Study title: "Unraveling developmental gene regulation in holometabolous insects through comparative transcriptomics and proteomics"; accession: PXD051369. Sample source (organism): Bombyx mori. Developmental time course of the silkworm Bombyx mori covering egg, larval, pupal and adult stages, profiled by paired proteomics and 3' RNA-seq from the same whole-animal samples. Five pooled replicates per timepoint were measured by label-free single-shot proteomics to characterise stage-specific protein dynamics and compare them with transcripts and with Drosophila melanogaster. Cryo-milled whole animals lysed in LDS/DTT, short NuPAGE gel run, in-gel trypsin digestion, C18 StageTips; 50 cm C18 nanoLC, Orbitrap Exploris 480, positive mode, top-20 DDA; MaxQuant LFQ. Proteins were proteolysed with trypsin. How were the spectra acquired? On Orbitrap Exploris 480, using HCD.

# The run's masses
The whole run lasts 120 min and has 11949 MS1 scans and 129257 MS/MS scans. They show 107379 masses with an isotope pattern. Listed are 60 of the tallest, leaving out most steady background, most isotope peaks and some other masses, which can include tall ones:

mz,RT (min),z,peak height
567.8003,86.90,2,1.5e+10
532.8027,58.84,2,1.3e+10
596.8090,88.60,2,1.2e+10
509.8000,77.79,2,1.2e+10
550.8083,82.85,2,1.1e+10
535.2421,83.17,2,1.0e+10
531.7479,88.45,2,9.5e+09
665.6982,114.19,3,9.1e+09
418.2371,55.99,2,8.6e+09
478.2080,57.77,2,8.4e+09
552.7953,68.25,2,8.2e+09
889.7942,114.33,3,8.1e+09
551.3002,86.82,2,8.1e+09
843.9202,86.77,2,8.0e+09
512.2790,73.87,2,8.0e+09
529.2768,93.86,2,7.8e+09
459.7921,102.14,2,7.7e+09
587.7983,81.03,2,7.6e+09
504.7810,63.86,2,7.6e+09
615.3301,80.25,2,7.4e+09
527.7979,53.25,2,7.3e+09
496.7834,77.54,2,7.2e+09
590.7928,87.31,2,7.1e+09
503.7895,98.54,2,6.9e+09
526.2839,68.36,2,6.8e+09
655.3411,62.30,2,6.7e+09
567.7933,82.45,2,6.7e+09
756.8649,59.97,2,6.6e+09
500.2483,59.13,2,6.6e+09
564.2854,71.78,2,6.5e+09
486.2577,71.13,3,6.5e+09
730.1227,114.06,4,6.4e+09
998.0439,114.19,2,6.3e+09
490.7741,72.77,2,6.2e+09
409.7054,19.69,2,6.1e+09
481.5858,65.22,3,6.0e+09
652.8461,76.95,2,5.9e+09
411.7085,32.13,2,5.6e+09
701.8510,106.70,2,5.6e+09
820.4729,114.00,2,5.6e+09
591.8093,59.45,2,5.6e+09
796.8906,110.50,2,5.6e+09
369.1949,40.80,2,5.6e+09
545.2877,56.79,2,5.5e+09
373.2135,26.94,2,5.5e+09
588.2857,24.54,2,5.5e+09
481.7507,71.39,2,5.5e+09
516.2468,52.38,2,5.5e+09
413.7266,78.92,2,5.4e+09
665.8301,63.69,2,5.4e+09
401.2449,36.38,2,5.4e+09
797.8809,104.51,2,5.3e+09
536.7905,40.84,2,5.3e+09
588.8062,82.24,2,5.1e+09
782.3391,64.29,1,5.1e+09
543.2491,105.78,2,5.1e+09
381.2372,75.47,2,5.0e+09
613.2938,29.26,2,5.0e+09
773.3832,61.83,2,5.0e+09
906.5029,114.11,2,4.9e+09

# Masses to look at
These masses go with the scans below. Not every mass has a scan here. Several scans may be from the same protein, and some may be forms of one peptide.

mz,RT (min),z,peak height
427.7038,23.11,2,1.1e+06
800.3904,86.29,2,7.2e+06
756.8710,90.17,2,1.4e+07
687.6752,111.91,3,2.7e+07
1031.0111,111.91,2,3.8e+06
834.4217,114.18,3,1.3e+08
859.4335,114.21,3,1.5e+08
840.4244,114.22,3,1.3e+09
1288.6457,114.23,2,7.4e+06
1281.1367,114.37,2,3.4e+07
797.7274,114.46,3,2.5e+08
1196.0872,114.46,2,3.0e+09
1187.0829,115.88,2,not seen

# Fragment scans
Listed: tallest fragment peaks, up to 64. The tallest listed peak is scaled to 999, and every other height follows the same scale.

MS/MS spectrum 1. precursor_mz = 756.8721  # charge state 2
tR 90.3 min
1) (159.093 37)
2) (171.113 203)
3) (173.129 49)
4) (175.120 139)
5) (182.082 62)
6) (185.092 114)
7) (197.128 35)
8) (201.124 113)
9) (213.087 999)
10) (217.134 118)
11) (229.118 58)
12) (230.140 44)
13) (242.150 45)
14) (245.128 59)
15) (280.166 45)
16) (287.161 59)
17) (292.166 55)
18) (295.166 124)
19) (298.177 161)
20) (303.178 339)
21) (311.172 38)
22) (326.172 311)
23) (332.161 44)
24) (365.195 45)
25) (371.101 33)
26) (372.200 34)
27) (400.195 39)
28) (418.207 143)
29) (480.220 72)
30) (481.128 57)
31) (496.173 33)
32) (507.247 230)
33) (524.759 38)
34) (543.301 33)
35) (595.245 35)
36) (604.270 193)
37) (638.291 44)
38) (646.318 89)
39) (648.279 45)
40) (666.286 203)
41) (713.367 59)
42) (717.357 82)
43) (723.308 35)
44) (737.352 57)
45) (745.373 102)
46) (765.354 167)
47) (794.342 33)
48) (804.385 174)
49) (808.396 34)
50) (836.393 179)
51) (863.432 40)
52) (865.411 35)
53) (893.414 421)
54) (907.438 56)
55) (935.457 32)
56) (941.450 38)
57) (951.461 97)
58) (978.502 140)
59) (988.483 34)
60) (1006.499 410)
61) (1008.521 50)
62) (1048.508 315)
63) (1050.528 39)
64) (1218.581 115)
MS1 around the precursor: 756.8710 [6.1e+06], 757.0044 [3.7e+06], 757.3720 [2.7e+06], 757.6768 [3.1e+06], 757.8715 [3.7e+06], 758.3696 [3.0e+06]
Ions assigned: 182.082 is y1 +Y, 295.166 is y2 +I, 507.247 is y4 +PD, 171.113 is b2 +AV, 365.195 is b4 +GH, 480.220 is b5 +D, 666.286 is b7 +GE, 765.354 is b8 +V, 836.393 is b9 +A, 893.414 is b10 +G, 1006.499 is b11 +L, 1218.581 is b13 +PD, 648.279 is b7-H2O, 988.483 is b11-H2O, 638.291 is a7, 808.396 is a9, 978.502 is a11, 242.150 is internal-AGL, 326.172 is internal-LPD
Proposed peptides:
  AVGHDGEVAGLPDIY (99%)
Source protein: Low molecular mass lipoprotein PBMHP-12 (P09335)

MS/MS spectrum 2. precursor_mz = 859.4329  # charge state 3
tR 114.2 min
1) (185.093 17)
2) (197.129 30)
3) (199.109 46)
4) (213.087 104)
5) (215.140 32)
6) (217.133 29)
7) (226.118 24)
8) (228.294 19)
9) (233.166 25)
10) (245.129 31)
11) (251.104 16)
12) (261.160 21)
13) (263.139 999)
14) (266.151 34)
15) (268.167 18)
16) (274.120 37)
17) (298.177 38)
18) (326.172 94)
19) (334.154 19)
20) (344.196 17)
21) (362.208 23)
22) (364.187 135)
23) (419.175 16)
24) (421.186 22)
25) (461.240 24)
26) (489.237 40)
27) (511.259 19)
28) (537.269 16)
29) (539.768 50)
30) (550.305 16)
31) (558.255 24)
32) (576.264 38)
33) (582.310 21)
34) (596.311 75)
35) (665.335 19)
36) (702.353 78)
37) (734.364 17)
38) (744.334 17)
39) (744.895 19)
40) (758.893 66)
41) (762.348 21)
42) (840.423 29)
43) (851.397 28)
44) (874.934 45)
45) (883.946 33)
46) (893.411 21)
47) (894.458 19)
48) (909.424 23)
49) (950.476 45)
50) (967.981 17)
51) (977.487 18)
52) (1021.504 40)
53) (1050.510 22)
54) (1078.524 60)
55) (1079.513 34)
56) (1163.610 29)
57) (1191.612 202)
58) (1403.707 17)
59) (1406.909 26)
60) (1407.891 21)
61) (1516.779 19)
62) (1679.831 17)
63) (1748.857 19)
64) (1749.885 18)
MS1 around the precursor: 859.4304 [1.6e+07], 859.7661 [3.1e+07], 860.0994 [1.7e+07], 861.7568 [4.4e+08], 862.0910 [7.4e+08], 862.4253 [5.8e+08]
Ions assigned: 263.139 is y2 +PF, 364.187 is y3 +T, 550.305 is b5, 665.335 is b6 +D, 851.397 is b8 +GE, 950.476 is b9 +V, 1021.504 is b10 +A, 511.259 is b10^2, 1078.524 is b11 +G, 539.768 is b11^2, 1191.612 is b12 +L, 596.311 is b12^2, 1403.707 is b14 +PD, 702.353 is b14^2, 1516.779 is b15 +I, 758.893 is b15^2, 1679.831 is b16 +Y, 840.423 is b16^2, 883.946 is b17^2 +S, 1050.510 is b19^2 +WF, 245.129 is y2-H2O, 1748.857 is b17-H2O, 874.934 is b17-H2O^2, 967.981 is b18-H2O^2, 185.093 is internal-PD-CO, 197.129 is internal-IT-H2O, 199.109 is internal-TP, 213.087 is internal-PD, 215.140 is internal-IT, 233.166 is internal-FI-CO, 251.104 is internal-YS, 261.160 is internal-FI, 268.167 is internal-GLP, 274.120 is internal-SW, 326.172 is internal-LPD, 334.154 is internal-WF, 344.196 is internal-FIT-H2O, 362.208 is internal-FIT, 421.186 is internal-SWF, 489.237 is internal-PDIY, 576.264 is internal-PDIYS, 762.348 is internal-PDIYSW
Proposed peptides:
  K[+57.0215]AVGHDGEVAGLPDIYSWFITPF (40%)
  KAVGH[+57.0215]DGEVAGLPDIYSWFITPF (25%)
  [+57.0215]-KAVGHDGEVAGLPDIYSWFITPF (5%)
Source protein: Low molecular mass lipoprotein PBMHP-12 (P09335), if the peptide is right

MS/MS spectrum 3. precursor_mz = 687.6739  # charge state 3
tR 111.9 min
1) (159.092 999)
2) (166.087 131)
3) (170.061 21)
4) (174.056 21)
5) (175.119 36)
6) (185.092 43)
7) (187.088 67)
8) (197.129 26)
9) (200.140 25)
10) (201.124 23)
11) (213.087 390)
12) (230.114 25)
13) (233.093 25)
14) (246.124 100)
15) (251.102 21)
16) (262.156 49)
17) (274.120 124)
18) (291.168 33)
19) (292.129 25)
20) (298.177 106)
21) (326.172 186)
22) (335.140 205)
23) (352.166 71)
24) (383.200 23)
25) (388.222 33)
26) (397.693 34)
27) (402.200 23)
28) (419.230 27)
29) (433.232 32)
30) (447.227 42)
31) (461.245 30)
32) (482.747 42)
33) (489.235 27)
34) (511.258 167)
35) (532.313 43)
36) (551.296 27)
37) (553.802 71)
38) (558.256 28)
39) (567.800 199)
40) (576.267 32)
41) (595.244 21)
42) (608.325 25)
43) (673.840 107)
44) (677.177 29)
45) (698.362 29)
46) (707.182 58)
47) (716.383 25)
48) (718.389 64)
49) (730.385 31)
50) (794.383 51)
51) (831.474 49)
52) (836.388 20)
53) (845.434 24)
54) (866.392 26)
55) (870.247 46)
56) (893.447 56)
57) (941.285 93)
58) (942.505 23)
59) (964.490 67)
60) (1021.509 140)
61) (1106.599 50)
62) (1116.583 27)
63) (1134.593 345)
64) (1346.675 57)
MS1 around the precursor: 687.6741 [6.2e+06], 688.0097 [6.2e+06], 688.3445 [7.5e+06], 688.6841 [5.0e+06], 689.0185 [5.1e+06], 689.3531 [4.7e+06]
Ions assigned: 166.087 is y1 +F, 352.166 is y2 +W, 200.140 is b2 +KA, 794.383 is b8, 397.693 is b8^2, 893.447 is b9 +V, 447.227 is b9^2, 964.490 is b10 +A, 482.747 is b10^2, 1021.509 is b11 +G, 511.258 is b11^2, 1134.593 is b12 +L, 567.800 is b12^2, 1346.675 is b14 +PD, 673.840 is b14^2, 730.385 is b15^2 +I, 1116.583 is b12-H2O, 1106.599 is a12, 185.092 is internal-PD-CO, 213.087 is internal-PD, 233.093 is internal-YS-H2O, 246.124 is internal-SW-CO, 251.102 is internal-YS, 274.120 is internal-SW, 326.172 is internal-LPD, 489.235 is internal-PDIY, 576.267 is internal-PDIYS, 159.092 is imm W
Proposed peptides:
  KAVGHDGEVAGLPDIYSWF (99%)
Source protein: Low molecular mass lipoprotein PBMHP-12 (P09335)

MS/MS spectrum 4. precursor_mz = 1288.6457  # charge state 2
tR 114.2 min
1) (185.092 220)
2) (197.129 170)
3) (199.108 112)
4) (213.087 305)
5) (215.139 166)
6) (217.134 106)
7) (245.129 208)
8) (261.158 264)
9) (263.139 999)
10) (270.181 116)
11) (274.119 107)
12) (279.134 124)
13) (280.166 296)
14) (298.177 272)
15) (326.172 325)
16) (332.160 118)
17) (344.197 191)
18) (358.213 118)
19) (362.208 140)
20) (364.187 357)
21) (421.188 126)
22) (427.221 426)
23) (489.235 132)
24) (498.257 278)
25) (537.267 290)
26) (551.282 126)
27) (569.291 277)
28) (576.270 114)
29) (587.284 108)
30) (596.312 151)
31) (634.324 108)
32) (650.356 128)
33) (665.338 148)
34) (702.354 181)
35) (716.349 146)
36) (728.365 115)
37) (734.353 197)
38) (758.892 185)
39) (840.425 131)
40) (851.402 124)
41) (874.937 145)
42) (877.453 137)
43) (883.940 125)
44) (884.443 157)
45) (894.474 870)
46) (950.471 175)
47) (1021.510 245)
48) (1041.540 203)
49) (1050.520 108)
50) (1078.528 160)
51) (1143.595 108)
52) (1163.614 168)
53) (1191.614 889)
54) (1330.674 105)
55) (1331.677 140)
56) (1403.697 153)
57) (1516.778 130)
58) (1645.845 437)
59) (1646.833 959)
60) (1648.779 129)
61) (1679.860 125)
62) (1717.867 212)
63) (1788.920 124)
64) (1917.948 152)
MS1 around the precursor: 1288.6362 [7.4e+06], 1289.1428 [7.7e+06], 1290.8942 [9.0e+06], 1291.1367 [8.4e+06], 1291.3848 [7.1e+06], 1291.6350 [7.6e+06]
Ions assigned: 263.139 is y2 +PF, 364.187 is y3 +T, 665.338 is b6, 851.402 is b8 +GE, 950.471 is b9 +V, 1021.510 is b10 +A, 1078.528 is b11 +G, 1191.614 is b12 +L, 596.312 is b12^2, 1403.697 is b14 +PD, 702.354 is b14^2, 1516.778 is b15 +I, 758.892 is b15^2, 840.425 is b16^2 +Y, 883.940 is b17^2 +S, 1050.520 is b19^2 +WF, 245.129 is y2-H2O, 874.937 is b17-H2O^2, 1163.614 is a12, 326.172 is internal-LPD, 344.197 is internal-FIT-H2O, 362.208 is internal-FIT, 421.188 is internal-SWF, 489.235 is internal-PDIY, 576.270 is internal-PDIYS, 884.443 is b17^2 isotope
Proposed peptides:
  K[+57.0215]AVGHDGEVAGLPDIYSWFITPF (40%)
  KAVGH[+57.0215]DGEVAGLPDIYSWFITPF (30%)
Source protein: Low molecular mass lipoprotein PBMHP-12 (P09335), if the peptide is right

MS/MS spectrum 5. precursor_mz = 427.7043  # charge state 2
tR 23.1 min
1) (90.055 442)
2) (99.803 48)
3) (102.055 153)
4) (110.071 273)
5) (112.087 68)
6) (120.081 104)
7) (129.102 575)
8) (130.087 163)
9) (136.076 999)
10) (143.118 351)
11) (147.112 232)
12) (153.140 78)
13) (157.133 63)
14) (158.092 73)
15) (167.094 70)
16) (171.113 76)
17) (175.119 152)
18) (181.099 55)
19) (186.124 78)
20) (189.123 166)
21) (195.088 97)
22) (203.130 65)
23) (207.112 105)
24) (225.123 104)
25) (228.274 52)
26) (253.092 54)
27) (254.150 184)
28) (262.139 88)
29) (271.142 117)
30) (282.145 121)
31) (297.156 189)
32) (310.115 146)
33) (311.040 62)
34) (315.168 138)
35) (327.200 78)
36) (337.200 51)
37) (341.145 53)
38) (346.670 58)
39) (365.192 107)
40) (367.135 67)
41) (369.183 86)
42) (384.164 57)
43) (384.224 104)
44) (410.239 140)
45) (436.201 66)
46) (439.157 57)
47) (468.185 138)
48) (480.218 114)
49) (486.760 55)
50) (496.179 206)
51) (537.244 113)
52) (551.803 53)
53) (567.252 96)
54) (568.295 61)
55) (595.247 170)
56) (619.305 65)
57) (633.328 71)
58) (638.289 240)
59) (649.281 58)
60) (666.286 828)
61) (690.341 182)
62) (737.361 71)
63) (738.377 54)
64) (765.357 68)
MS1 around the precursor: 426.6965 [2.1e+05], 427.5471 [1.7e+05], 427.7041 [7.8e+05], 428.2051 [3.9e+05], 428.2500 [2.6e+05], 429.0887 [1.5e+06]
Against scan 1, the neutral mass is about 658.34 Da lighter. Shared peaks include scan 1's b2, b4, b5, b7 and b8.
Ions assigned: 90.055 is y1 +A, 189.123 is y2 +V, 171.113 is b2 +AV, 365.192 is b4 +GH, 480.218 is b5 +D, 537.244 is b6 +G, 666.286 is b7 +E, 765.357 is b8 +V, 143.118 is a2, 337.200 is a4, 638.289 is a7, 737.361 is a8, 310.115 is internal-GHD, 367.135 is internal-GHDG, 439.157 is internal-HDGE, 102.055 is imm E, 110.071 is imm H
Proposed peptides:
  AVGHDGEVA (99%)
Source protein: Low molecular mass lipoprotein PBMHP-12 (P09335)

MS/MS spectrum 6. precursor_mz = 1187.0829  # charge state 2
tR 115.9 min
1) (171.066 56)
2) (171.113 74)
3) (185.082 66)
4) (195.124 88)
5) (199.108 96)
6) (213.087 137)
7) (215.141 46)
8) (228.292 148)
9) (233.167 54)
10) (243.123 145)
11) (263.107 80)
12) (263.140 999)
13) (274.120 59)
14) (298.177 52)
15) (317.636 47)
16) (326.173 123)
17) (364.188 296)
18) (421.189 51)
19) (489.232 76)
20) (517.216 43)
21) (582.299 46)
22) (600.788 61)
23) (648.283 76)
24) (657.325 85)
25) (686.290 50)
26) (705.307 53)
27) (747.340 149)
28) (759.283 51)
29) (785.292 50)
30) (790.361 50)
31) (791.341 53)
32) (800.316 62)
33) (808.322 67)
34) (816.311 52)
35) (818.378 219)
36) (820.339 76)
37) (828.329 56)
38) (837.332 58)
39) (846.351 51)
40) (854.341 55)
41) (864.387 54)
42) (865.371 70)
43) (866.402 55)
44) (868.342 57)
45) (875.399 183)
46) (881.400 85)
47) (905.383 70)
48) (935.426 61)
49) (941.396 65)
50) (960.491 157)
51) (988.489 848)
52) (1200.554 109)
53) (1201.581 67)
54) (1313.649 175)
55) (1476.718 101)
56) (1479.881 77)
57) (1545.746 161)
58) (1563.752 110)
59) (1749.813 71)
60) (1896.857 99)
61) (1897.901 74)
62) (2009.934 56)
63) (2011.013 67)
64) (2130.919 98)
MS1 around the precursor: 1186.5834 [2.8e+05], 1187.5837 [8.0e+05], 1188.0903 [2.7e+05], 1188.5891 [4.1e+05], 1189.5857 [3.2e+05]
Ions assigned: 263.140 is y2 +PF, 364.188 is y3 +T, 171.113 is b2 +AV, 648.283 is b7, 747.340 is b8 +V, 818.378 is b9 +A, 875.399 is b10 +G, 988.489 is b11 +L, 1200.554 is b13 +PD, 600.788 is b13^2, 1313.649 is b14 +I, 657.325 is b14^2, 1476.718 is b15 +Y, 1563.752 is b16 +S, 1749.813 is b17 +W, 1896.857 is b18 +F, 1545.746 is b16-H2O, 866.402 is b17-H2O^2, 960.491 is a11, 199.108 is internal-TP, 213.087 is internal-PD, 215.141 is internal-IT, 274.120 is internal-SW, 326.173 is internal-LPD, 421.189 is internal-SWF, 489.232 is internal-PDIY
Proposed peptides:
  AVGHD[-18.0106]GEVAGLPDIYSWFITPF (60%)
  AVGHDGE[-18.0106]VAGLPDIYSWFITPF (25%)
Source protein: Low molecular mass lipoprotein PBMHP-12 (P09335)

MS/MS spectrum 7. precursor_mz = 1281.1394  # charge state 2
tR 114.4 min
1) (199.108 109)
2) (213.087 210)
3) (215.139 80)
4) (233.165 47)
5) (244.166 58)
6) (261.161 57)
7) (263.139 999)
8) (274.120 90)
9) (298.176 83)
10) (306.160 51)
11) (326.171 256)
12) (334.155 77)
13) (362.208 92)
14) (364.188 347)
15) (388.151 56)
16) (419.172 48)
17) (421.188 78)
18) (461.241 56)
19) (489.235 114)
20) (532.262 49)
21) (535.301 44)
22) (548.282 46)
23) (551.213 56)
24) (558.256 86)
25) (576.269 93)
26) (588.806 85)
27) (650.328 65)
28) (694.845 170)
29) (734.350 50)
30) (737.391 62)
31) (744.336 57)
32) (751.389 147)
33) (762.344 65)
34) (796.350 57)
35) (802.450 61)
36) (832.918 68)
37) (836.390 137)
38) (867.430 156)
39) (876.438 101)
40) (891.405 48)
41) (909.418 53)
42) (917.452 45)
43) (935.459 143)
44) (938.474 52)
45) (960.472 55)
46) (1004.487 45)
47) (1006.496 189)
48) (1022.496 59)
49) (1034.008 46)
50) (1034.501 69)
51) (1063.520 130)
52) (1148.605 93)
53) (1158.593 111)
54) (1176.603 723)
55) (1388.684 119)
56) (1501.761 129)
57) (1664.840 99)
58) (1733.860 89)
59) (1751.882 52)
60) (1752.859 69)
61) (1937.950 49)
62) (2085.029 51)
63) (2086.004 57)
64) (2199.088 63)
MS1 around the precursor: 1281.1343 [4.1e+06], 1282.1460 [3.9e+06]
Ions assigned: 263.139 is y2 +PF, 364.188 is y3 +T, 535.301 is b5, 650.328 is b6 +D, 836.390 is b8 +GE, 935.459 is b9 +V, 1006.496 is b10 +A, 1063.520 is b11 +G, 532.262 is b11^2, 1176.603 is b12 +L, 588.806 is b12^2, 1388.684 is b14 +PD, 694.845 is b14^2, 1501.761 is b15 +I, 751.389 is b15^2, 1664.840 is b16 +Y, 832.918 is b16^2, 1751.882 is b17 +S, 876.438 is b17^2, 1937.950 is b18 +W, 2085.029 is b19 +F, 917.452 is b9-H2O, 1158.593 is b12-H2O, 1733.860 is b17-H2O, 867.430 is b17-H2O^2, 960.472 is b18-H2O^2, 1034.008 is b19-H2O^2, 1034.501 is b19-NH3^2, 1148.605 is a12, 199.108 is internal-TP, 213.087 is internal-PD, 215.139 is internal-IT, 233.165 is internal-FI-CO, 261.161 is internal-FI, 274.120 is internal-SW, 306.160 is internal-WF-CO, 326.171 is internal-LPD, 334.155 is internal-WF, 362.208 is internal-FIT, 421.188 is internal-SWF, 489.235 is internal-PDIY, 576.269 is internal-PDIYS, 762.344 is internal-PDIYSW
Proposed peptides:
  [+42.0106]-KAVGHDGEVAGLPDIYSWFITPF (35%)
Source protein: Low molecular mass lipoprotein PBMHP-12 (P09335), if the peptide is right

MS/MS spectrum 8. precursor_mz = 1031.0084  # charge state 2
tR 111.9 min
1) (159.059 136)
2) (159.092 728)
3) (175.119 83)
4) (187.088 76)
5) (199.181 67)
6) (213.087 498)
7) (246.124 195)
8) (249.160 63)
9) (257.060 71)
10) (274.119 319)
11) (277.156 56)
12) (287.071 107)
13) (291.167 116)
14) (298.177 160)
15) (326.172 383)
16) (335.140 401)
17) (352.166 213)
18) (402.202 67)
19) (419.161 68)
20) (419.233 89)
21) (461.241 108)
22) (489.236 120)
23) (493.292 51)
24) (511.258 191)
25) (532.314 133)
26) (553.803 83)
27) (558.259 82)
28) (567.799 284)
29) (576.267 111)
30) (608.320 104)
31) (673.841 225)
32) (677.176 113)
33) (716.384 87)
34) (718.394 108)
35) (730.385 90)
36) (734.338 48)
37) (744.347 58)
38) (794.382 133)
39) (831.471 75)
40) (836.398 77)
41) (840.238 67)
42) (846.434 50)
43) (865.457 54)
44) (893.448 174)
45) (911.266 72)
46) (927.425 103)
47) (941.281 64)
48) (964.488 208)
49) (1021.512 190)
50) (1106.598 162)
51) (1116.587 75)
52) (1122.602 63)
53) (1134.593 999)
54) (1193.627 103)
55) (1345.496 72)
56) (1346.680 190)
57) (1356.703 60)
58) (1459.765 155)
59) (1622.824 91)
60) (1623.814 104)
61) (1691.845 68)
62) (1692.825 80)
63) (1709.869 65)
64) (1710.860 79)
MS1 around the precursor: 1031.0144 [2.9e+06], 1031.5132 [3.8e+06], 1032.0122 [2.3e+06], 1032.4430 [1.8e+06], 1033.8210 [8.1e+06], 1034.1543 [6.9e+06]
The same neutral mass as scan 3, in a different charge state and at about the same time. The peaks in common include scan 3's b11, b11^2, b12, b12^2, b14, b14^2, b15^2 and y2.
Ions assigned: 352.166 is y2 +WF, 927.425 is y7, 493.292 is b5, 608.320 is b6 +D, 794.382 is b8 +GE, 893.448 is b9 +V, 964.488 is b10 +A, 1021.512 is b11 +G, 511.258 is b11^2, 1134.593 is b12 +L, 567.799 is b12^2, 1346.680 is b14 +PD, 673.841 is b14^2, 1459.765 is b15 +I, 730.385 is b15^2, 1622.824 is b16 +Y, 1709.869 is b17 +S, 1116.587 is b12-H2O, 1691.845 is b17-H2O, 1692.825 is b17-NH3, 846.434 is b17-H2O^2, 865.457 is a9, 1106.598 is a12, 213.087 is internal-PD, 246.124 is internal-SW-CO, 249.160 is internal-IY-CO, 274.119 is internal-SW, 277.156 is internal-IY, 326.172 is internal-LPD, 489.236 is internal-PDIY, 576.267 is internal-PDIYS, 159.092 is imm W, 1623.814 is b16 isotope, 1710.860 is b17 isotope
Proposed peptides:
  KAVGHDGEVAGLPDIYSWF (99%)
Source protein: Low molecular mass lipoprotein PBMHP-12 (P09335)

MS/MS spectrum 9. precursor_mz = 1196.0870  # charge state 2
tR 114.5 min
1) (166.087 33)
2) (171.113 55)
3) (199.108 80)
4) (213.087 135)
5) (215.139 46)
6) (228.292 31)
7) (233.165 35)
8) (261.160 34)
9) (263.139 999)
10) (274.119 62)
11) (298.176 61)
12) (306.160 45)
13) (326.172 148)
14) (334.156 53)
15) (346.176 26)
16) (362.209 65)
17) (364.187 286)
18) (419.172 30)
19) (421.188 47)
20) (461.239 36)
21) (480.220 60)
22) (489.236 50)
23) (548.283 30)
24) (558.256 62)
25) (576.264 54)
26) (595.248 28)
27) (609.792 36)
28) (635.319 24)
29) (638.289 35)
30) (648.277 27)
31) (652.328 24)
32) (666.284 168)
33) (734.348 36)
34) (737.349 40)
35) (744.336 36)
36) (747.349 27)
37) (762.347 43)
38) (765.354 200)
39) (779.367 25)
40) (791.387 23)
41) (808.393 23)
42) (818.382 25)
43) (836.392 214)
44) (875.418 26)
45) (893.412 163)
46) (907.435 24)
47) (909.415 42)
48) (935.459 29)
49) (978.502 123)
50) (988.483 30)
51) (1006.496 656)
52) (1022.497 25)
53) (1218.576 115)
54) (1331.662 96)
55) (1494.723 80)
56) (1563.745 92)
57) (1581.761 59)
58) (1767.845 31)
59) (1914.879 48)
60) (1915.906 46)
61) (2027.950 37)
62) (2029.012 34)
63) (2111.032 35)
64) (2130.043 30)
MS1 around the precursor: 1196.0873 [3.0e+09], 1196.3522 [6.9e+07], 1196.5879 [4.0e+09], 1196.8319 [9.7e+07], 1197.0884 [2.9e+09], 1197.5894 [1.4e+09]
Against scan 1, this peptide measures about 878.43 Da heavier. Shared peaks include scan 1's b2, b5, b7, b8, b9, b10, b11 and b13.
Ions assigned: 166.087 is y1 +F, 263.139 is y2 +P, 364.187 is y3 +T, 171.113 is b2 +AV, 480.220 is b5 +GHD, 666.284 is b7 +GE, 765.354 is b8 +V, 836.392 is b9 +A, 893.412 is b10 +G, 1006.496 is b11 +L, 1218.576 is b13 +PD, 609.792 is b13^2, 1331.662 is b14 +I, 1494.723 is b15 +Y, 1581.761 is b16 +S, 791.387 is b16^2, 1767.845 is b17 +W, 346.176 is y3-H2O, 648.277 is b7-H2O, 747.349 is b8-H2O, 818.382 is b9-H2O, 988.483 is b11-H2O, 1563.745 is b16-H2O, 2111.032 is b20-H2O, 638.289 is a7, 808.393 is a9, 978.502 is a11, 199.108 is internal-TP, 213.087 is internal-PD, 215.139 is internal-IT, 233.165 is internal-FI-CO, 261.160 is internal-FI, 274.119 is internal-SW, 306.160 is internal-WF-CO, 326.172 is internal-LPD, 334.156 is internal-WF, 362.209 is internal-FIT, 421.188 is internal-SWF, 489.236 is internal-PDIY, 576.264 is internal-PDIYS, 762.347 is internal-PDIYSW
Proposed peptides:
  AVGHDGEVAGLPDIYSWFITPF (99%)
Source protein: Low molecular mass lipoprotein PBMHP-12 (P09335)

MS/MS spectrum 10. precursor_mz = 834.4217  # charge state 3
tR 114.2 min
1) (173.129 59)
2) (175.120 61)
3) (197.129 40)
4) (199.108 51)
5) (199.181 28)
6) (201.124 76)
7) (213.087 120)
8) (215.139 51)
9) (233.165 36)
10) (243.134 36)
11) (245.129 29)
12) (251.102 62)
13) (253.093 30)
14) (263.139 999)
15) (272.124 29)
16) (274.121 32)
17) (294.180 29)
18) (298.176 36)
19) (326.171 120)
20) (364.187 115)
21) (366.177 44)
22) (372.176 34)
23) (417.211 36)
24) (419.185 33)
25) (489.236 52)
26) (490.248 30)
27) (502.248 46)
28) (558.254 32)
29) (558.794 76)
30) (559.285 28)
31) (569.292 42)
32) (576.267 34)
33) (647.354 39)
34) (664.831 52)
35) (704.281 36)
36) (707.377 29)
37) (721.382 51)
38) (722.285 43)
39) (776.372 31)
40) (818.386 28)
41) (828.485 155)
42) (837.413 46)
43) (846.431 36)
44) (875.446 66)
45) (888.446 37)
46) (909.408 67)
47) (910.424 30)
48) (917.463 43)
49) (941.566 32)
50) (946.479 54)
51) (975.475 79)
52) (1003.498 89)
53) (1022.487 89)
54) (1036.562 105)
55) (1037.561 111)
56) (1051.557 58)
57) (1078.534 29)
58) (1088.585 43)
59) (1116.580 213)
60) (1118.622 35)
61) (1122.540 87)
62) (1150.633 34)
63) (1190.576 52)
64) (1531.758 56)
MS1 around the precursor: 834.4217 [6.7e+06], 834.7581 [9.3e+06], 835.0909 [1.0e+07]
Ions assigned: 263.139 is y2 +PF, 364.187 is y3 +T, 776.372 is b8, 875.446 is b9 +V, 946.479 is b10 +A, 1003.498 is b11 +G, 502.248 is b11^2, 1116.580 is b12 +L, 558.794 is b12^2, 664.831 is b14^2 +PD, 721.382 is b15^2 +I, 846.431 is b17^2 +YS, 245.129 is y2-H2O, 837.413 is b17-H2O^2, 1088.585 is a12, 197.129 is internal-IT-H2O, 199.108 is internal-TP, 213.087 is internal-PD, 215.139 is internal-IT, 251.102 is internal-YS, 274.121 is internal-SW, 326.171 is internal-LPD, 489.236 is internal-PDIY, 576.267 is internal-PDIYS
Proposed peptides:
  KAVGHD[-18.0106]GEVAGLPDIYSWFITPF (25%)
  KAVGHDGE[-18.0106]VAGLPDIYSWFITPF (10%)
Source protein: Low molecular mass lipoprotein PBMHP-12 (P09335), if the peptide is right

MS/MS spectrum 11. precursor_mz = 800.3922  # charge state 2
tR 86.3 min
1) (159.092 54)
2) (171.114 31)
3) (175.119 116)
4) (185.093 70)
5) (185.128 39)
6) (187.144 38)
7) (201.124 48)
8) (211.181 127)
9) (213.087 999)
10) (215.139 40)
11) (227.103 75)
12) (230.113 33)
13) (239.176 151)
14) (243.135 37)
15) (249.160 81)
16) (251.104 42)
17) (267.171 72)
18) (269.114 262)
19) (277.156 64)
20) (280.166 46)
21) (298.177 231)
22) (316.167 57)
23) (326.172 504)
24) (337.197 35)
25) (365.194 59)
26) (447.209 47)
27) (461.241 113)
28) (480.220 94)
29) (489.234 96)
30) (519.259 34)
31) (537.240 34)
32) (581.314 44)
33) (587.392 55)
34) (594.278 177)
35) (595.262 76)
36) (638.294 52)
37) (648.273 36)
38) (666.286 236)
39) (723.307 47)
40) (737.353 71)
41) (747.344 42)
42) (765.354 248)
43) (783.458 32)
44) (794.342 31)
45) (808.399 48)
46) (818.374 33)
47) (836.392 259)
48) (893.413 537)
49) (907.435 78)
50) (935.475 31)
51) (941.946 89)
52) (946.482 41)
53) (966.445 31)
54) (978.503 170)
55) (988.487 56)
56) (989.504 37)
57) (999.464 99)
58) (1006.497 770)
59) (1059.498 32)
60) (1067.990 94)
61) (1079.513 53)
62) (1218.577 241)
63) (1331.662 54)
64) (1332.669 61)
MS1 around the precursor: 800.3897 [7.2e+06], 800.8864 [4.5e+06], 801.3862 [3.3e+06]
Compared with scan 1, the neutral mass is about 87.04 Da heavier. Shared peaks include that scan's b4, b5, b7, b8, b9, b10, b11 and b13. Moved by the same mass: that scan's y1 to 269.114 (y2 here), y4 to 594.278 (y5 here).
Ions assigned: 269.114 is y2 +YS, 594.278 is y5 +PDI, 171.114 is b2 +AV, 365.194 is b4 +GH, 480.220 is b5 +D, 537.240 is b6 +G, 666.286 is b7 +E, 765.354 is b8 +V, 836.392 is b9 +A, 893.413 is b10 +G, 447.209 is b10^2, 1006.497 is b11 +L, 1218.577 is b13 +PD, 1331.662 is b14 +I, 251.104 is y2-H2O, 648.273 is b7-H2O, 747.344 is b8-H2O, 818.374 is b9-H2O, 988.487 is b11-H2O, 337.197 is a4, 638.294 is a7, 808.399 is a9, 978.503 is a11, 185.093 is internal-PD-CO, 213.087 is internal-PD, 249.160 is internal-IY-CO, 277.156 is internal-IY, 326.172 is internal-LPD, 489.234 is internal-PDIY, 1332.669 is b14 isotope
Proposed peptides:
  AVGHDGEVAGLPDIYS (90%)
Source protein: Low molecular mass lipoprotein PBMHP-12 (P09335)

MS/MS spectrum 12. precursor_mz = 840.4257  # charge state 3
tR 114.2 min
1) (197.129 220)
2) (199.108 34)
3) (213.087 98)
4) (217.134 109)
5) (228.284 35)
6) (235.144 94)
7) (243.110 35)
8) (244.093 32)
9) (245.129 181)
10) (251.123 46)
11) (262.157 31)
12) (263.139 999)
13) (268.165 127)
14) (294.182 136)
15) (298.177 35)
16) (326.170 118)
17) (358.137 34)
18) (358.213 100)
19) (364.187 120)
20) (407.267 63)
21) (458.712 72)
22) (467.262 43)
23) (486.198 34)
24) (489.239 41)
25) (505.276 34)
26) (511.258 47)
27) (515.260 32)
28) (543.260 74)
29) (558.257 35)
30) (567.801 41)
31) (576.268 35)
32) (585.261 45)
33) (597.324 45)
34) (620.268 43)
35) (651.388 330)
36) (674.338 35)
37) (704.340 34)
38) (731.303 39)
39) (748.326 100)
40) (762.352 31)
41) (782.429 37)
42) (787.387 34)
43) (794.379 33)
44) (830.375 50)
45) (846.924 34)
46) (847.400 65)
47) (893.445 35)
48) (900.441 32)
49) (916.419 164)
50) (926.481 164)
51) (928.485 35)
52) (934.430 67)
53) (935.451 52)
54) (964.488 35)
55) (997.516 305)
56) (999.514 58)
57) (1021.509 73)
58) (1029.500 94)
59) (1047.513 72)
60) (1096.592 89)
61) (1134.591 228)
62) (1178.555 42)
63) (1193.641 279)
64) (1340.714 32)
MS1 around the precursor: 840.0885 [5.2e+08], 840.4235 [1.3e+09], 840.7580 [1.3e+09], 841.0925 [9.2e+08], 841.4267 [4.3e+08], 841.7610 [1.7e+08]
Compared with scan 9, the neutral mass is about 128.10 Da heavier. The peaks in common include that scan's y2 and y3. Shifted by that mass: scan 9's b7 to 794.379 (b8 here), b8 to 893.445 (b9 here), b9 to 964.488 (b10 here), b10 to 1021.509 (b11 here), b11 to 1134.591 (b12 here).
Ions assigned: 263.139 is y2 +PF, 364.187 is y3 +T, 794.379 is b8, 893.445 is b9 +V, 964.488 is b10 +A, 1021.509 is b11 +G, 511.258 is b11^2, 1134.591 is b12 +L, 567.801 is b12^2, 245.129 is y2-H2O, 268.165 is internal-GLP, 326.170 is internal-LPD, 489.239 is internal-PDIY, 576.268 is internal-PDIYS, 762.352 is internal-PDIYSW
Proposed peptides:
  KAVGHDGEVAGLPDIYSWFITPF (90%)
Source protein: Low molecular mass lipoprotein PBMHP-12 (P09335)
Likely also present: VYNQDQVSIMFPVASGMPFIFK, charge 3, m/z 840.09; its peaks: 294.182 is y2, 407.267 is y3, 620.268 is b5, 651.388 is y5, 748.326 is b6, 782.429 is y6, 847.400 is b7, 926.481 is y8, 934.430 is b8, 997.516 is y9, 1047.513 is b9, 1096.592 is y10, 1178.555 is b10, 1193.641 is y11, 1340.714 is y12

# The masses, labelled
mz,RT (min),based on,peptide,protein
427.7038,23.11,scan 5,AVGHDGEVA,Low molecular mass lipoprotein PBMHP-12 (P09335)
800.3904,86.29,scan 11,AVGHDGEVAGLPDIYS,Low molecular mass lipoprotein PBMHP-12 (P09335)
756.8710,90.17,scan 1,AVGHDGEVAGLPDIY,Low molecular mass lipoprotein PBMHP-12 (P09335)
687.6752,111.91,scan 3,KAVGHDGEVAGLPDIYSWF,Low molecular mass lipoprotein PBMHP-12 (P09335)
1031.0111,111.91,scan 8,KAVGHDGEVAGLPDIYSWF,Low molecular mass lipoprotein PBMHP-12 (P09335)
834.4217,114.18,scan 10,KAVGHD[-18.0106]GEVAGLPDIYSWFITPF (only a guess),"Low molecular mass lipoprotein PBMHP-12 (P09335), if the peptide is right"
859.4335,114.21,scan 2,K[+57.0215]AVGHDGEVAGLPDIYSWFITPF (only a guess),"Low molecular mass lipoprotein PBMHP-12 (P09335), if the peptide is right"
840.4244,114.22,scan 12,KAVGHDGEVAGLPDIYSWFITPF,Low molecular mass lipoprotein PBMHP-12 (P09335)
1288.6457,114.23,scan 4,K[+57.0215]AVGHDGEVAGLPDIYSWFITPF (only a guess),"Low molecular mass lipoprotein PBMHP-12 (P09335), if the peptide is right"
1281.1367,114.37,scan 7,[+42.0106]-KAVGHDGEVAGLPDIYSWFITPF (only a guess),"Low molecular mass lipoprotein PBMHP-12 (P09335), if the peptide is right"
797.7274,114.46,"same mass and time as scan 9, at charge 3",AVGHDGEVAGLPDIYSWFITPF,Low molecular mass lipoprotein PBMHP-12 (P09335)
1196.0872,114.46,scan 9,AVGHDGEVAGLPDIYSWFITPF,Low molecular mass lipoprotein PBMHP-12 (P09335)
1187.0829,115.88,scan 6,AVGHD[-18.0106]GEVAGLPDIYSWFITPF (site uncertain),Low molecular mass lipoprotein PBMHP-12 (P09335)

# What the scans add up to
- Scans 1, 3, 5, 6, 8, 9, 11 and 12: 6 peptides of Low molecular mass lipoprotein PBMHP-12 (P09335). These scans cover residues 242-264 of its 264 residues. Scans 2, 4, 7 and 10 may belong here too.